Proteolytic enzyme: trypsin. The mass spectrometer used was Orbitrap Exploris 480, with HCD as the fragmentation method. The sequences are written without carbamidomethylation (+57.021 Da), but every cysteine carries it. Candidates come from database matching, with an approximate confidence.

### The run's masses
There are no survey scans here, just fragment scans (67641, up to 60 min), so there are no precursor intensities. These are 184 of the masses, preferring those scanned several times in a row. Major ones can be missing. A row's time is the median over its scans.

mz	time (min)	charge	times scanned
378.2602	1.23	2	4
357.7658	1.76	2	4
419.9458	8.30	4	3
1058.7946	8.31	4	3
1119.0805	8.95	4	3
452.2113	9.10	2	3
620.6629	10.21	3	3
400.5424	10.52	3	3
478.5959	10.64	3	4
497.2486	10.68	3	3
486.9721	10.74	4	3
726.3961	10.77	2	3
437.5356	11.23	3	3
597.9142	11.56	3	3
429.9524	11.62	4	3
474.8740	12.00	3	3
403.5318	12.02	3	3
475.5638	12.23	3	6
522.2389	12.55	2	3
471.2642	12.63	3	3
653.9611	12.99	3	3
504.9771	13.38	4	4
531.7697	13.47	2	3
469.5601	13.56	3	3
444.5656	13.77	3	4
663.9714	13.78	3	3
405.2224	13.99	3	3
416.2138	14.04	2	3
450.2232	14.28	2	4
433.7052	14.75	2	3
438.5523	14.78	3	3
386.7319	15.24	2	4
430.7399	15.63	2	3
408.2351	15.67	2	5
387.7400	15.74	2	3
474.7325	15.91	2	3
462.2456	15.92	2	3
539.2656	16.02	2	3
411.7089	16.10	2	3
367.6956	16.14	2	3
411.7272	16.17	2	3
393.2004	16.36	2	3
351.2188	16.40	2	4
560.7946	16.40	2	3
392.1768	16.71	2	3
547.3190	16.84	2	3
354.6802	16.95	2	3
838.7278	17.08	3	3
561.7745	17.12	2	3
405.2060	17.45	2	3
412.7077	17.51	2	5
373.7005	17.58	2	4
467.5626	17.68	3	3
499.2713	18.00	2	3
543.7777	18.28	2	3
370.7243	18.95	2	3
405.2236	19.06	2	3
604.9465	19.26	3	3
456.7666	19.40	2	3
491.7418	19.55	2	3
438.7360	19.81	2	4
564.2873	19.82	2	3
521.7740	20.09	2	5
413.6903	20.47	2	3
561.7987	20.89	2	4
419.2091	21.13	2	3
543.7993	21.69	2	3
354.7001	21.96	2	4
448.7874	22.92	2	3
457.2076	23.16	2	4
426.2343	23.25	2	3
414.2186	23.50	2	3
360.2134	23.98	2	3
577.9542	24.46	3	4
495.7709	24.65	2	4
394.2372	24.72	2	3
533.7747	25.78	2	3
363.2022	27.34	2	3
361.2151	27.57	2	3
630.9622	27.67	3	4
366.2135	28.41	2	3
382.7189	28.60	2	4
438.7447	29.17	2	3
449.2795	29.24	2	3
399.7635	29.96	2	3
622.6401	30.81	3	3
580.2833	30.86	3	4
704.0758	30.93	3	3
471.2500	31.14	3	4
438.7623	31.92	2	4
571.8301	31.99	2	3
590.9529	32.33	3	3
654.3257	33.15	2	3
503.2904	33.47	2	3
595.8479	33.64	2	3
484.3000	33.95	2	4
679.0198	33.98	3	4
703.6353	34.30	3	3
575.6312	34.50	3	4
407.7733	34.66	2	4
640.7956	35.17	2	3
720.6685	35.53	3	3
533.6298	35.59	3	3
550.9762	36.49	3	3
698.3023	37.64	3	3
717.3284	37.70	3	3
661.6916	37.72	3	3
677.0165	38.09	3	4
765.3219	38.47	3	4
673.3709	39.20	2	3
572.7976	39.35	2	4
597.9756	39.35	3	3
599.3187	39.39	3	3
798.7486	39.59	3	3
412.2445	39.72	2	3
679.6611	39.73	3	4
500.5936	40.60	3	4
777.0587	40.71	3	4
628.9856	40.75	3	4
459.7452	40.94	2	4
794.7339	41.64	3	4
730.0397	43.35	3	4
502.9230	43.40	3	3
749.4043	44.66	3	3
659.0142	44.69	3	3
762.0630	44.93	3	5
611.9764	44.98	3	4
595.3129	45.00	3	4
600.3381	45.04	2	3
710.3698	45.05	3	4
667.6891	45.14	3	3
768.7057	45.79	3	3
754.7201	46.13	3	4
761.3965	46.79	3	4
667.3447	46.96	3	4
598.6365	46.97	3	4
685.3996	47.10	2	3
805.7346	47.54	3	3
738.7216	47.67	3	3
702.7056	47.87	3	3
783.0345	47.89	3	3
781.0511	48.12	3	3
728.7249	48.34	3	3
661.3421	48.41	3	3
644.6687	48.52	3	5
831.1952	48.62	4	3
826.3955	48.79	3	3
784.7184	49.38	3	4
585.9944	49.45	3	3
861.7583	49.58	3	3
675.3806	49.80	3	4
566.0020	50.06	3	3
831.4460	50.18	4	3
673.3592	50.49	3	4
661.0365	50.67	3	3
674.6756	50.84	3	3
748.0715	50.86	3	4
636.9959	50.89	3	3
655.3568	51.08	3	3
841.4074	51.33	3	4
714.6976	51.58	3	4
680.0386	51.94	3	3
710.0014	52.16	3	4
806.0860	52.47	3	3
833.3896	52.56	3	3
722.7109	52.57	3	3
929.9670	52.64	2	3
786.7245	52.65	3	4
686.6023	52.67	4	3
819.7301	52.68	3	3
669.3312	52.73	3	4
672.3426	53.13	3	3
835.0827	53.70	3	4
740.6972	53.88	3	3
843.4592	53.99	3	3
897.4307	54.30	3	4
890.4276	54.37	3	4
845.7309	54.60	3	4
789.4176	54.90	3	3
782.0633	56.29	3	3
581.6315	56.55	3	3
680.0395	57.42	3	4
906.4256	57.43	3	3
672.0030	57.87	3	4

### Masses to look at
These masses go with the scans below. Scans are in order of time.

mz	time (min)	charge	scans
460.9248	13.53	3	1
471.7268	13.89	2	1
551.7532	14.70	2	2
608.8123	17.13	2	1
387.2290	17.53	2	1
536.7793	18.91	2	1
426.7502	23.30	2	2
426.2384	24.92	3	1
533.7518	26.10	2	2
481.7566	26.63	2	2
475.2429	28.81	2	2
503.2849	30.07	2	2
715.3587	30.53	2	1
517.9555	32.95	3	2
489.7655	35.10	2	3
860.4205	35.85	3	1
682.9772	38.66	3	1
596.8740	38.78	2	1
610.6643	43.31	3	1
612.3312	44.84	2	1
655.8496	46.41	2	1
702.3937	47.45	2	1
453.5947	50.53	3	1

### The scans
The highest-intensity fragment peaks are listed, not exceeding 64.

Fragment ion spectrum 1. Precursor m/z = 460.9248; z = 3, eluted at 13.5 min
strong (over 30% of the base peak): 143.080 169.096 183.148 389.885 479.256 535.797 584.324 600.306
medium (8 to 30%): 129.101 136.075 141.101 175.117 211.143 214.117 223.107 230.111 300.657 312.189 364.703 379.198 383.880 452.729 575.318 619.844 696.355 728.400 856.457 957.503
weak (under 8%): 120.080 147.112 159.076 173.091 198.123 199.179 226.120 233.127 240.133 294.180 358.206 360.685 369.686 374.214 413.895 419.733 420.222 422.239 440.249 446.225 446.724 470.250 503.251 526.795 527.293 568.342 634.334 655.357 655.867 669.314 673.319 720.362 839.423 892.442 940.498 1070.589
Call: AAAPLTQKPEQAR 0.99
Fragment assignments:
* 143.080 = b2
* 600.306 = y5
* 584.324 = y10++
* 389.885 = y10+++
* 479.256 = y8++
* 535.797 = y9++
* 183.148 = int(PL-CO)
* 169.096 = int(AP)
* 957.503 = y8
* 728.400 = y6
* 619.844 = y11++
* 856.457 = y7
* 211.143 = int(PL)
* 214.117 = b3
* 575.318 = y10-H2O++
* 230.111 = int(TQ)
* 141.101 = int(AP-CO)
* 175.117 = y1
* 312.189 = int(PLT)
* 300.657 = y5++
* 364.703 = y6++
* 374.214 = y3
* 240.133 = int(AAP)
* 440.249 = int(PLTQ)
* 655.357 = y12++
* 527.293 = y9-H2O++ iso1
* 568.342 = int(PLTQK)
* 1070.589 = y9
* 526.795 = y9-H2O++
* 358.206 = int(TQK)
* 420.222 = y7-NH3++
* 294.180 = int(PLT-H2O)
* 503.251 = y4
* 839.423 = y7-NH3
* 470.250 = y8-H2O++

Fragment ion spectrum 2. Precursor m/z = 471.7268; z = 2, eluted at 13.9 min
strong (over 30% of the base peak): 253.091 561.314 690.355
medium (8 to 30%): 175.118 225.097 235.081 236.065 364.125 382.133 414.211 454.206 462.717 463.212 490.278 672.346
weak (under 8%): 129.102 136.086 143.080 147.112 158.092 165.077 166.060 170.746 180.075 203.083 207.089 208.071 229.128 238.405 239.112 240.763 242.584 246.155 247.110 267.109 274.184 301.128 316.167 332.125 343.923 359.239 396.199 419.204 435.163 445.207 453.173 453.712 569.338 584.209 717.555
Call: DHEAMLAR 0.99
Fragment assignments:
* 690.355 = y6
* 253.091 = b2
* 561.314 = y5
* 414.211 = y7++
* 225.097 = a2
* 382.133 = b3
* 175.118 = y1
* 462.717 = prec-H2O++
* 490.278 = y4
* 235.081 = b2-H2O
* 463.212 = prec-NH3++
* 364.125 = b3-H2O
* 672.346 = y6-H2O
* 359.239 = y3
* 453.173 = b4
* 246.155 = y2
* 584.209 = b5
* 158.092 = y1-NH3
* 239.112 = int(HE-CO)
* 267.109 = int(HE)
* 445.207 = int(EAML)
* 435.163 = b4-H2O
* 229.128 = y2-NH3
* 203.083 = int(AM)
* 332.125 = int(EAM)
* 316.167 = int(AML)

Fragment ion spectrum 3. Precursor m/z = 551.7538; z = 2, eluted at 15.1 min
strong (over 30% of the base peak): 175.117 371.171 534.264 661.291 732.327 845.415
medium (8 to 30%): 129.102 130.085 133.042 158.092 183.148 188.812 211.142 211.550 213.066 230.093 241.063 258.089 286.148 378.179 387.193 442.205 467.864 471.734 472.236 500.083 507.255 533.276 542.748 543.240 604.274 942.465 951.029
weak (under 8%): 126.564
Call: CPIAGPECAK 0.99
Fragment assignments:
* 732.327 = y7
* 661.291 = y6
* 371.171 = b3
* 845.415 = y8
* 133.042 = a1
* 542.748 = prec-H2O++
* 183.148 = int(PI-CO)
* 604.274 = y5
* 442.205 = b4
* 230.093 = a2
* 258.089 = b2
* 543.240 = prec-NH3++
* 129.102 = y1-H2O
* 378.179 = y3
* 471.734 = y9++
* 942.465 = y9
* 211.142 = int(PI)
* 130.085 = y1-NH3

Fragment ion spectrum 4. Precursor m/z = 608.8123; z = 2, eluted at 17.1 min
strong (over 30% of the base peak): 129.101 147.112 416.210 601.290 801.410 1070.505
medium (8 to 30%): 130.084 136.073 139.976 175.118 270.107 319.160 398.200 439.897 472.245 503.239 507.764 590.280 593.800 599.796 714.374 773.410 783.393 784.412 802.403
Call: SRLDEISPGDK 0.99
Fragment assignments:
* 416.210 = y4
* 801.410 = b7
* 147.112 = y1
* 1070.505 = b10
* 129.101 = y1-H2O
* 601.290 = b5
* 503.239 = y5
* 714.374 = b6
* 270.107 = int(PGD)
* 472.245 = b4
* 599.796 = prec-H2O++
* 130.084 = y1-NH3
* 773.410 = a7
* 783.393 = b7-H2O
* 319.160 = y3
* 398.200 = y4-H2O

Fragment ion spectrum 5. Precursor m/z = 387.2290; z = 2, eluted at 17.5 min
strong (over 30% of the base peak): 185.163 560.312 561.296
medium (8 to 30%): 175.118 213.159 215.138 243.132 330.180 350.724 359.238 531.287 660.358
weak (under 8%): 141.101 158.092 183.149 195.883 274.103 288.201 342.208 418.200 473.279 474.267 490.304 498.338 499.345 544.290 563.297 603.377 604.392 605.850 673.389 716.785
Call: LVSDAIR 0.99
Fragment assignments:
* 561.296 = y5
* 185.163 = a2
* 660.358 = y6
* 175.118 = y1
* 359.238 = y3
* 213.159 = b2
* 474.267 = y4
* 288.201 = y2
* 274.103 = int(SDA)
* 158.092 = y1-NH3
* 342.208 = y3-NH3

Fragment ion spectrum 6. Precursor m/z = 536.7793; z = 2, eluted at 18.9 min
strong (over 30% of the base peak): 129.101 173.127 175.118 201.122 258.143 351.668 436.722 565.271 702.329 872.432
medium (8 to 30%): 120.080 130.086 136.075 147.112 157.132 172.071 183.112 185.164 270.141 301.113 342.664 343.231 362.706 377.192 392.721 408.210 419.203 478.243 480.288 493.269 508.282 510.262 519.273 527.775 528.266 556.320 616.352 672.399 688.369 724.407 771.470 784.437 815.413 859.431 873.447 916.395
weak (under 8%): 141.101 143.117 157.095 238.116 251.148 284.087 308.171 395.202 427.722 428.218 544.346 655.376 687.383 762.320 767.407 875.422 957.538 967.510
Call: SLGLHSTAMR 0.90
Fragment assignments:
* 702.329 = y6
* 351.668 = y6++
* 565.271 = y5
* 173.127 = a2
* 436.722 = y8++
* 872.432 = y8
* 258.143 = b3
* 201.122 = b2
* 175.118 = y1
* 478.243 = y4
* 342.664 = y6-H2O++
* 527.775 = prec-H2O++
* 408.210 = y7++
* 508.282 = b5
* 528.266 = prec-NH3++
* 480.288 = a5
* 183.112 = b2-H2O
* 815.413 = y7
* 377.192 = y3
* 395.202 = int(GLHS)
* 308.171 = int(GLH)
* 767.407 = b8
* 967.510 = y9-H2O
* 251.148 = int(LH)

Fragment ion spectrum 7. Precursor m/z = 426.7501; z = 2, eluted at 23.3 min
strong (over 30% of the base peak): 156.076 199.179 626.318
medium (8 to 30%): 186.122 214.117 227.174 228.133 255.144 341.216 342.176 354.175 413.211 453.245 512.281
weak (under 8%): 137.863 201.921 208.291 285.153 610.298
Call: IINVASVH 0.99
Fragment assignments:
* 199.179 = a2
* 156.076 = y1
* 626.318 = y6
* 413.211 = y4
* 186.122 = int(NV-CO)
* 227.174 = b2
* 214.117 = int(NV)
* 255.144 = y2
* 341.216 = b3
* 342.176 = y3
* 512.281 = y5
* 228.133 = int(IN)
* 285.153 = int(NVA)

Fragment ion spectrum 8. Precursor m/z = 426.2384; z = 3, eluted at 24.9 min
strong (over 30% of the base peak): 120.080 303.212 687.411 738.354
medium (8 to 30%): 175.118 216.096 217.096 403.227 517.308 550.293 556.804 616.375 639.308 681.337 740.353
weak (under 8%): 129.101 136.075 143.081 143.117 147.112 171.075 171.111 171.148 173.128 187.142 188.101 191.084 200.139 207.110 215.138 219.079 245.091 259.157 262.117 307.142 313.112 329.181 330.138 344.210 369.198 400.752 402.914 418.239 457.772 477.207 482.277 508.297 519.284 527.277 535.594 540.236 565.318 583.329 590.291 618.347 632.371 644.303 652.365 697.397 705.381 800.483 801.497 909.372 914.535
Call: FNTNIAVVDKR 0.99
Fragment assignments:
* 120.080 = immonium F
* 687.411 = y6
* 303.212 = y2
* 616.375 = y5
* 216.096 = int(NT)
* 517.308 = y4
* 175.118 = y1
* 556.804 = y10-NH3++
* 418.239 = y3
* 171.111 = int(AV)
* 259.157 = y4++
* 914.535 = y8
* 565.318 = y10++
* 329.181 = int(TNI)
* 262.117 = b2
* 344.210 = y6++
* 188.101 = int(NT-CO)
* 477.207 = b4
* 508.297 = y9++
* 143.117 = int(AV-CO)
* 590.291 = b5
* 330.138 = int(NTN)
* 245.091 = b2-NH3
* 644.303 = b6-NH3
* 457.772 = y8++
* 400.752 = y7++

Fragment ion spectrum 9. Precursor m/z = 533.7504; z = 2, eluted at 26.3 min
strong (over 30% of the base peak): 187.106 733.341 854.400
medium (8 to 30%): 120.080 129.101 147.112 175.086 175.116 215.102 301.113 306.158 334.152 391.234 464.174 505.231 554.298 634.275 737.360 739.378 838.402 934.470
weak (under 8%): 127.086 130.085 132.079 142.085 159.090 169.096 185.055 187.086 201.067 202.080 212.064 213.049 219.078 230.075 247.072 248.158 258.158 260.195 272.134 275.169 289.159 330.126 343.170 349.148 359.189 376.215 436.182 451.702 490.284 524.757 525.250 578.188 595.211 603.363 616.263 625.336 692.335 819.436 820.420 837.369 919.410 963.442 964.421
Call: FWVESENR 0.95
Fragment assignments:
* 733.341 = y6
* 634.275 = y5
* 120.080 = immonium F
* 334.152 = b2
* 306.158 = a2
* 505.231 = y4
* 175.116 = y1
* 919.410 = y7
* 159.090 = immonium W
* 289.159 = y2
* 616.263 = y5-H2O
* 451.702 = y7-NH3++
* 272.134 = y2-NH3

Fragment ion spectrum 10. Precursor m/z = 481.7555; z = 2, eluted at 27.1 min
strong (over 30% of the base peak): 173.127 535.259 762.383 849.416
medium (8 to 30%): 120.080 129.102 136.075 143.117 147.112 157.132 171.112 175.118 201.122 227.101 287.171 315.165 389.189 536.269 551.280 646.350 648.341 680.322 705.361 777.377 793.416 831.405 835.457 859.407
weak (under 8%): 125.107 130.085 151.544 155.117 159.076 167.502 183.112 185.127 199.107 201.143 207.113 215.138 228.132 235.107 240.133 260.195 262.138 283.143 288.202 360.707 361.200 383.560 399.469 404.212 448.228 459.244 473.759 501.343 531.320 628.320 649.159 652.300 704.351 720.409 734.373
Call: LSGGISSWR 0.99
Fragment assignments:
* 849.416 = y8
* 762.383 = y7
* 535.259 = y4
* 173.127 = a2
* 201.122 = b2
* 143.117 = int(GI-CO)
* 175.118 = y1
* 705.361 = y6
* 648.341 = y5
* 831.405 = y8-H2O
* 315.165 = b4
* 287.171 = a4
* 171.112 = int(GI)
* 448.228 = y3
* 228.132 = int(GGI)
* 240.133 = b3-H2O
* 183.112 = b2-H2O
* 361.200 = y2

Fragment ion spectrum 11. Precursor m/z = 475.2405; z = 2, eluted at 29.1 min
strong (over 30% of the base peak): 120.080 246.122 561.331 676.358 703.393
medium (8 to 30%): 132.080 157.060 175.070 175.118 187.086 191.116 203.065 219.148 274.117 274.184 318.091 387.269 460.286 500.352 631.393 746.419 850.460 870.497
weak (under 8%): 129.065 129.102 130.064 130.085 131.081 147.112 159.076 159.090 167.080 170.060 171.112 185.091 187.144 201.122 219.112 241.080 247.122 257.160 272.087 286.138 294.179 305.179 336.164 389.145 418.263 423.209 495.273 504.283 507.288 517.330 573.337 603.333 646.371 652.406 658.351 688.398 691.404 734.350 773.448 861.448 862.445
Call: SWDSSLVR 0.98
Fragment assignments:
* 676.358 = y6
* 246.122 = a2
* 561.331 = y5
* 175.118 = y1
* 274.117 = b2
* 387.269 = y3
* 274.184 = y2
* 423.209 = y7-NH3++
* 159.090 = immonium W
* 257.160 = y2-NH3
* 658.351 = y6-H2O
* 389.145 = b3
* 862.445 = y7
Likely co-fragmented peptide: SDDMLIVR, charge 2, m/z 474.74; its peaks: b2 203.065, b3 318.091, y4 500.352, y5 631.393, y6 746.419, y7 861.448

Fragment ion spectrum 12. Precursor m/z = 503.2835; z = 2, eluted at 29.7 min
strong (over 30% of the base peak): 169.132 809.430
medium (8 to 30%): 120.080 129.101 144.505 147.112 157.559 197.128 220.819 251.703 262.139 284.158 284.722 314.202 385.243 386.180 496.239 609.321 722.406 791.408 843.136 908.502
Call: PVSLIAYDK 0.99
Fragment assignments:
* 169.132 = a2
* 809.430 = y7
* 197.128 = b2
* 496.239 = y4
* 908.502 = y8
* 284.158 = b3
* 385.243 = int(SLIA)
* 262.139 = y2
* 609.321 = y5
* 129.101 = y1-H2O
* 722.406 = y6
* 147.112 = y1

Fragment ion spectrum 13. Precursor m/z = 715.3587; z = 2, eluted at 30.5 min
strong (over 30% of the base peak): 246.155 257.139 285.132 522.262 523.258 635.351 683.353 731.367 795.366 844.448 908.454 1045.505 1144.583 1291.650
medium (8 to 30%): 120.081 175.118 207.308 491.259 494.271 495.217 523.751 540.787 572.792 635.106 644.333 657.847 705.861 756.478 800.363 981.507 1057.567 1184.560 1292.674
Call: DGLVHISM[+15.9949]LSDAR 0.99
Fragment assignments:
* 1144.583 = y10
* 246.155 = y2
* 731.367 = y7-CH4SO
* 523.258 = y9++
* 522.262 = b5
* 795.366 = y7
* 844.448 = y8-CH4SO
* 908.454 = y8
* 1045.505 = y9
* 635.351 = b6
* 175.118 = y1
* 981.507 = y9-CH4SO
* 1184.560 = b11
* 491.259 = y9-CH4SO++
* 494.271 = a5
* 572.792 = y10++
* 644.333 = y6-CH4SO
* 657.847 = y12++

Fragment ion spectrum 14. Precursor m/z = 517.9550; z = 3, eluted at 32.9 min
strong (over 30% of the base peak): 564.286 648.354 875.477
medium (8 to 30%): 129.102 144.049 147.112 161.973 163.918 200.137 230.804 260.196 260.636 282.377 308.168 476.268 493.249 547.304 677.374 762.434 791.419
Call: GHLANAINLTASEIK 0.99
Fragment assignments:
* 564.286 = b6
* 648.354 = y6
* 875.477 = y8
* 791.419 = b8
* 260.196 = y2
* 308.168 = b3
* 547.304 = y5
* 493.249 = b5
* 476.268 = y4
* 677.374 = b7
* 147.112 = y1
* 129.102 = y1-H2O

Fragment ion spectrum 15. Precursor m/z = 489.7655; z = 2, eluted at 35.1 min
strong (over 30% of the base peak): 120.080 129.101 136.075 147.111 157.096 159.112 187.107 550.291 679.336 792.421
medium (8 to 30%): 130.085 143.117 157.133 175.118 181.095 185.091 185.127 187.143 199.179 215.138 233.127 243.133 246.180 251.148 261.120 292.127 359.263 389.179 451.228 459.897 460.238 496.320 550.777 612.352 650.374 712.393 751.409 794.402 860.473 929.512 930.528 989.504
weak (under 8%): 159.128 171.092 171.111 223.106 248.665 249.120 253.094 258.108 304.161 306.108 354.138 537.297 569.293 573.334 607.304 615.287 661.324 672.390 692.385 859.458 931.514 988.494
Call: SVIEVFER 0.99
Fragment assignments:
* 159.112 = a2
* 792.421 = y6
* 679.336 = y5
* 120.080 = immonium F
* 550.291 = y4
* 187.107 = b2
* 175.118 = y1
* 451.228 = y3
* 661.324 = y5-H2O
* 304.161 = y2

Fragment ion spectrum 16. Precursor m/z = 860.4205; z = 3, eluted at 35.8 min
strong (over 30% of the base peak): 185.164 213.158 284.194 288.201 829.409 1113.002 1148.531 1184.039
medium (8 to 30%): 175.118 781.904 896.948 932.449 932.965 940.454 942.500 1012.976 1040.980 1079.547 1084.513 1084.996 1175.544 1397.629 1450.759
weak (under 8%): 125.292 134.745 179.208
Call: VIAAGSGCADDLQLEHLPNNTDIR 0.99
Fragment assignments:
* 185.164 = a2
* 829.409 = y7
* 213.158 = b2
* 288.201 = y2
* 1113.002 = y20++
* 1148.531 = y21++
* 1184.039 = y22++
* 284.194 = b3
* 1084.513 = y19++
* 1079.547 = y9
* 1040.980 = y18++
* 942.500 = y8
* 1175.544 = y22-NH3++
* 932.449 = y16++
* 896.948 = y15++
* 175.118 = y1
* 781.904 = y13++

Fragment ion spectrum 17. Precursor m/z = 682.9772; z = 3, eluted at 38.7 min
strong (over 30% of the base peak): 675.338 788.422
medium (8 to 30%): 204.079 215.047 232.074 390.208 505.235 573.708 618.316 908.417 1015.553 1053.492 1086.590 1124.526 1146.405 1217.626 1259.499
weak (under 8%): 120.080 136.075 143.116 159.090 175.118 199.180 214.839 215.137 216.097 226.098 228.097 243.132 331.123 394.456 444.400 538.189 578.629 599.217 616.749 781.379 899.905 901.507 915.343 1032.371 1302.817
Call: ACSQDMHMANLLGIDTNR 0.99
Fragment assignments:
* 675.338 = y6
* 788.422 = y7
* 232.074 = b2
* 390.208 = y3
* 505.235 = y4
* 908.417 = y16++
* 1146.405 = b10
* 204.079 = a2
* 618.316 = y5
* 1259.499 = b11
* 573.708 = b10++
* 1086.590 = y10
* 1217.626 = y11
* 1015.553 = y9
* 899.905 = y16-NH3++
* 216.097 = int(SQ)
* 175.118 = y1
* 331.123 = int(SQD)
* 901.507 = y8
* 1032.371 = b9

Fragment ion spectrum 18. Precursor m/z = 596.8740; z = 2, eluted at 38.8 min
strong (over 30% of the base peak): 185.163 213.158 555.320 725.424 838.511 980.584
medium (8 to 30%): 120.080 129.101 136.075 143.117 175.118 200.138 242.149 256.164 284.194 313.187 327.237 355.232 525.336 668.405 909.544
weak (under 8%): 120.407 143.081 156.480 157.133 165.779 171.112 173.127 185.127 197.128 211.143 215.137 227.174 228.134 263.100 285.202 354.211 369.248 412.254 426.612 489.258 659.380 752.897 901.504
Call: LVAAIGLPSPVR 0.99
Fragment assignments:
* 725.424 = y7
* 555.320 = y5
* 980.584 = y10
* 185.163 = a2
* 213.158 = b2
* 838.511 = y8
* 284.194 = b3
* 909.544 = y9
* 355.232 = b4
* 175.118 = y1
* 668.405 = y6
* 327.237 = a4
* 525.336 = b6
* 242.149 = int(VAA)
* 256.164 = int(AAI)
* 313.187 = int(AAIG)
* 143.117 = int(VA-CO)
* 354.211 = y3-NH3
* 211.143 = int(LP)
* 171.112 = int(VA)
* 157.133 = int(AI-CO)
* 197.128 = int(PV)
* 185.127 = int(AI)
* 143.081 = int(AA)

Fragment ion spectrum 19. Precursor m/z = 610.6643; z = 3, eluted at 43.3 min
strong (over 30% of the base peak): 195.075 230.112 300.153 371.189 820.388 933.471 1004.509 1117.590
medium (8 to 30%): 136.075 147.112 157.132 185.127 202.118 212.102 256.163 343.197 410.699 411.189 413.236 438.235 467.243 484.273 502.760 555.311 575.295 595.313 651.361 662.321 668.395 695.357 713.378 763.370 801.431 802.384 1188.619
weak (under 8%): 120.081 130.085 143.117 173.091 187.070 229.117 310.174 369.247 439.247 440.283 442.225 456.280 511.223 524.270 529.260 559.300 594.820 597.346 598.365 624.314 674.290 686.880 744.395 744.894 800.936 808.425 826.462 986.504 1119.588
Call: TQLDALAIAIGTSHGAYK 0.99
Fragment assignments:
* 820.388 = y8
* 230.112 = b2
* 1004.509 = y10
* 933.471 = y9
* 300.153 = int(LDA)
* 371.189 = int(DALA)
* 1117.590 = y11
* 713.378 = b7
* 1188.619 = y12
* 185.127 = int(AL)
* 157.132 = int(AL-CO)
* 763.370 = y7
* 662.321 = y6
* 256.163 = int(ALA)
* 575.295 = y5
* 343.197 = b3
* 438.235 = y4
* 413.236 = int(LDAL)
* 467.243 = y9++
* 147.112 = y1
* 202.118 = a2
* 212.102 = b2-H2O
* 502.760 = y10++
* 651.361 = y13++
* 802.384 = y8-H2O
* 410.699 = y8++
* 136.075 = immonium Y
* 229.117 = int(LD)
* 744.894 = y15++ iso1
* 800.936 = y16++
* 369.247 = int(ALAI)
* 594.820 = y12++
* 744.395 = y15++
* 310.174 = y2
* 986.504 = y10-H2O
* 826.462 = b8
* 130.085 = y1-NH3
* 187.070 = int(DA)
* 529.260 = b5
* 686.880 = y14++
* 559.300 = y11++

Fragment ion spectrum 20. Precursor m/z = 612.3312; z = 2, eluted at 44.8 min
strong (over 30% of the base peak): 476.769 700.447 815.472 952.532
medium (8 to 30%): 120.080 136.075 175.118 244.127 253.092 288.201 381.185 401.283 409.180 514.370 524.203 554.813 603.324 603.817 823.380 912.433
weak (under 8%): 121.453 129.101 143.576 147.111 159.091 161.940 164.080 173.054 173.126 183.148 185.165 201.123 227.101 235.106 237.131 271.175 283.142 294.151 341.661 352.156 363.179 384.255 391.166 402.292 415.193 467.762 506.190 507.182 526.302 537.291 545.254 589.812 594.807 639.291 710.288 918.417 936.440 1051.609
Call: N[+0.9840]GVHDWLLLR 0.99
Fragment assignments:
* 476.769 = y7++
* 815.472 = y6
* 700.447 = y5
* 952.532 = y7
* 175.118 = y1
* 603.817 = prec-NH3++
* 554.813 = y9++
* 253.092 = int(HD)
* 603.324 = prec-H2O++
* 409.180 = b4
* 514.370 = y4
* 524.203 = b5
* 244.127 = a3
* 381.185 = a4
* 288.201 = y2
* 401.283 = y3
* 526.302 = y8++
* 271.175 = y2-NH3
* 710.288 = b6
* 173.054 = b2
* 415.193 = int(DWL)
* 467.762 = y7-H2O++
* 237.131 = int(VH)
* 507.182 = b5-NH3
* 352.156 = int(VHD)
* 159.091 = immonium W
* 391.166 = b4-H2O
* 384.255 = y3-NH3

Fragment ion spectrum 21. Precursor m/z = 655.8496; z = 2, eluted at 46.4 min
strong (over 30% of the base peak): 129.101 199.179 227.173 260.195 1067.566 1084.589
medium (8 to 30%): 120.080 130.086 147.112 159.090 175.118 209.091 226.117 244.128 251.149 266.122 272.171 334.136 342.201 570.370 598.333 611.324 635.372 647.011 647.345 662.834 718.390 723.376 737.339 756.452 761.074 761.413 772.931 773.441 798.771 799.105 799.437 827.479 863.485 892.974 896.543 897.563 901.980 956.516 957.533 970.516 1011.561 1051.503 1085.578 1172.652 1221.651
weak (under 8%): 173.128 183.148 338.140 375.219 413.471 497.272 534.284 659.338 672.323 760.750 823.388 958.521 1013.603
Call: DKGFEVFLDLK 0.90
Fragment assignments:
* 129.101 = y1-H2O
* 1067.566 = y9
* 260.195 = y2
* 226.117 = b2-H2O
* 147.112 = y1
* 342.201 = int(LDL)
* 647.345 = prec-NH3++
* 120.080 = immonium F
* 863.485 = y7
* 635.372 = y5
* 598.333 = y10++
* 244.128 = b2
* 130.086 = y1-NH3
* 334.136 = int(GFE)
* 1051.503 = b9
* 497.272 = y8-NH3++
* 823.388 = b7
* 375.219 = y3
* 534.284 = y9++

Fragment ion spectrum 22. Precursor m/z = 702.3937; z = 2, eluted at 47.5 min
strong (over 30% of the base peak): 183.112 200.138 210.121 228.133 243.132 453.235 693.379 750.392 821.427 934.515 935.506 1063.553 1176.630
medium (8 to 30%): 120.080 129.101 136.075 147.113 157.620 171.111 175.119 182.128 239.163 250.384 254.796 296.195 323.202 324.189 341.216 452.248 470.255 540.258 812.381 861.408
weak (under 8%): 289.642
Call: QVIEIAPLAYMR 0.90
Fragment assignments:
* 1176.630 = y10
* 821.427 = y7
* 750.392 = y6
* 200.138 = a2
* 1063.553 = y9
* 934.515 = y8
* 228.133 = b2
* 210.121 = b2-H2O
* 453.235 = b4-NH3
* 243.132 = int(IE)
* 693.379 = prec-H2O++
* 452.248 = b4-H2O
* 470.255 = b4
* 341.216 = b3
* 175.119 = y1
* 324.189 = b3-NH3
* 136.075 = immonium Y
* 540.258 = y4
* 323.202 = b3-H2O

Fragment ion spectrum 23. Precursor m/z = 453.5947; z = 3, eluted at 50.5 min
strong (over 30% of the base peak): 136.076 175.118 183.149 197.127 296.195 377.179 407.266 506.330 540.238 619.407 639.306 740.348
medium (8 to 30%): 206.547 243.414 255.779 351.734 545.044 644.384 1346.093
Call: PIPVVITVYSDR 0.99
Fragment assignments:
* 540.238 = y4
* 639.306 = y5
* 197.127 = int(PV)
* 740.348 = y6
* 296.195 = int(PVV)
* 407.266 = b4
* 175.118 = y1
* 183.149 = a2
* 377.179 = y3
* 506.330 = b5
* 619.407 = b6
* 136.076 = immonium Y

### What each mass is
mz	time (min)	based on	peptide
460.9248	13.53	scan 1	AAAPLTQKPEQAR
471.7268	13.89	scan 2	DHEAMLAR
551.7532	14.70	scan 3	CPIAGPECAK
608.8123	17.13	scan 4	SRLDEISPGDK
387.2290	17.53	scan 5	LVSDAIR
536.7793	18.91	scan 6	SLGLHSTAMR
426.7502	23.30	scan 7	IINVASVH
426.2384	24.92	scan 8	FNTNIAVVDKR
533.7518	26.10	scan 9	FWVESENR
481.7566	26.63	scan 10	LSGGISSWR
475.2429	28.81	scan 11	SWDSSLVR
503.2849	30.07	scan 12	PVSLIAYDK
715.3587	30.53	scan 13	DGLVHISM[+15.9949]LSDAR
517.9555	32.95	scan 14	GHLANAINLTASEIK
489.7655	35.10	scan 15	SVIEVFER
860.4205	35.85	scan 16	VIAAGSGCADDLQLEHLPNNTDIR
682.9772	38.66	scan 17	ACSQDMHMANLLGIDTNR
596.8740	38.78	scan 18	LVAAIGLPSPVR
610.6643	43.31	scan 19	TQLDALAIAIGTSHGAYK
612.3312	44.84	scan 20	N[+0.9840]GVHDWLLLR
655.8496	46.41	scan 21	DKGFEVFLDLK
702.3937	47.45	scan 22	QVIEIAPLAYMR
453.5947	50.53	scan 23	PIPVVITVYSDR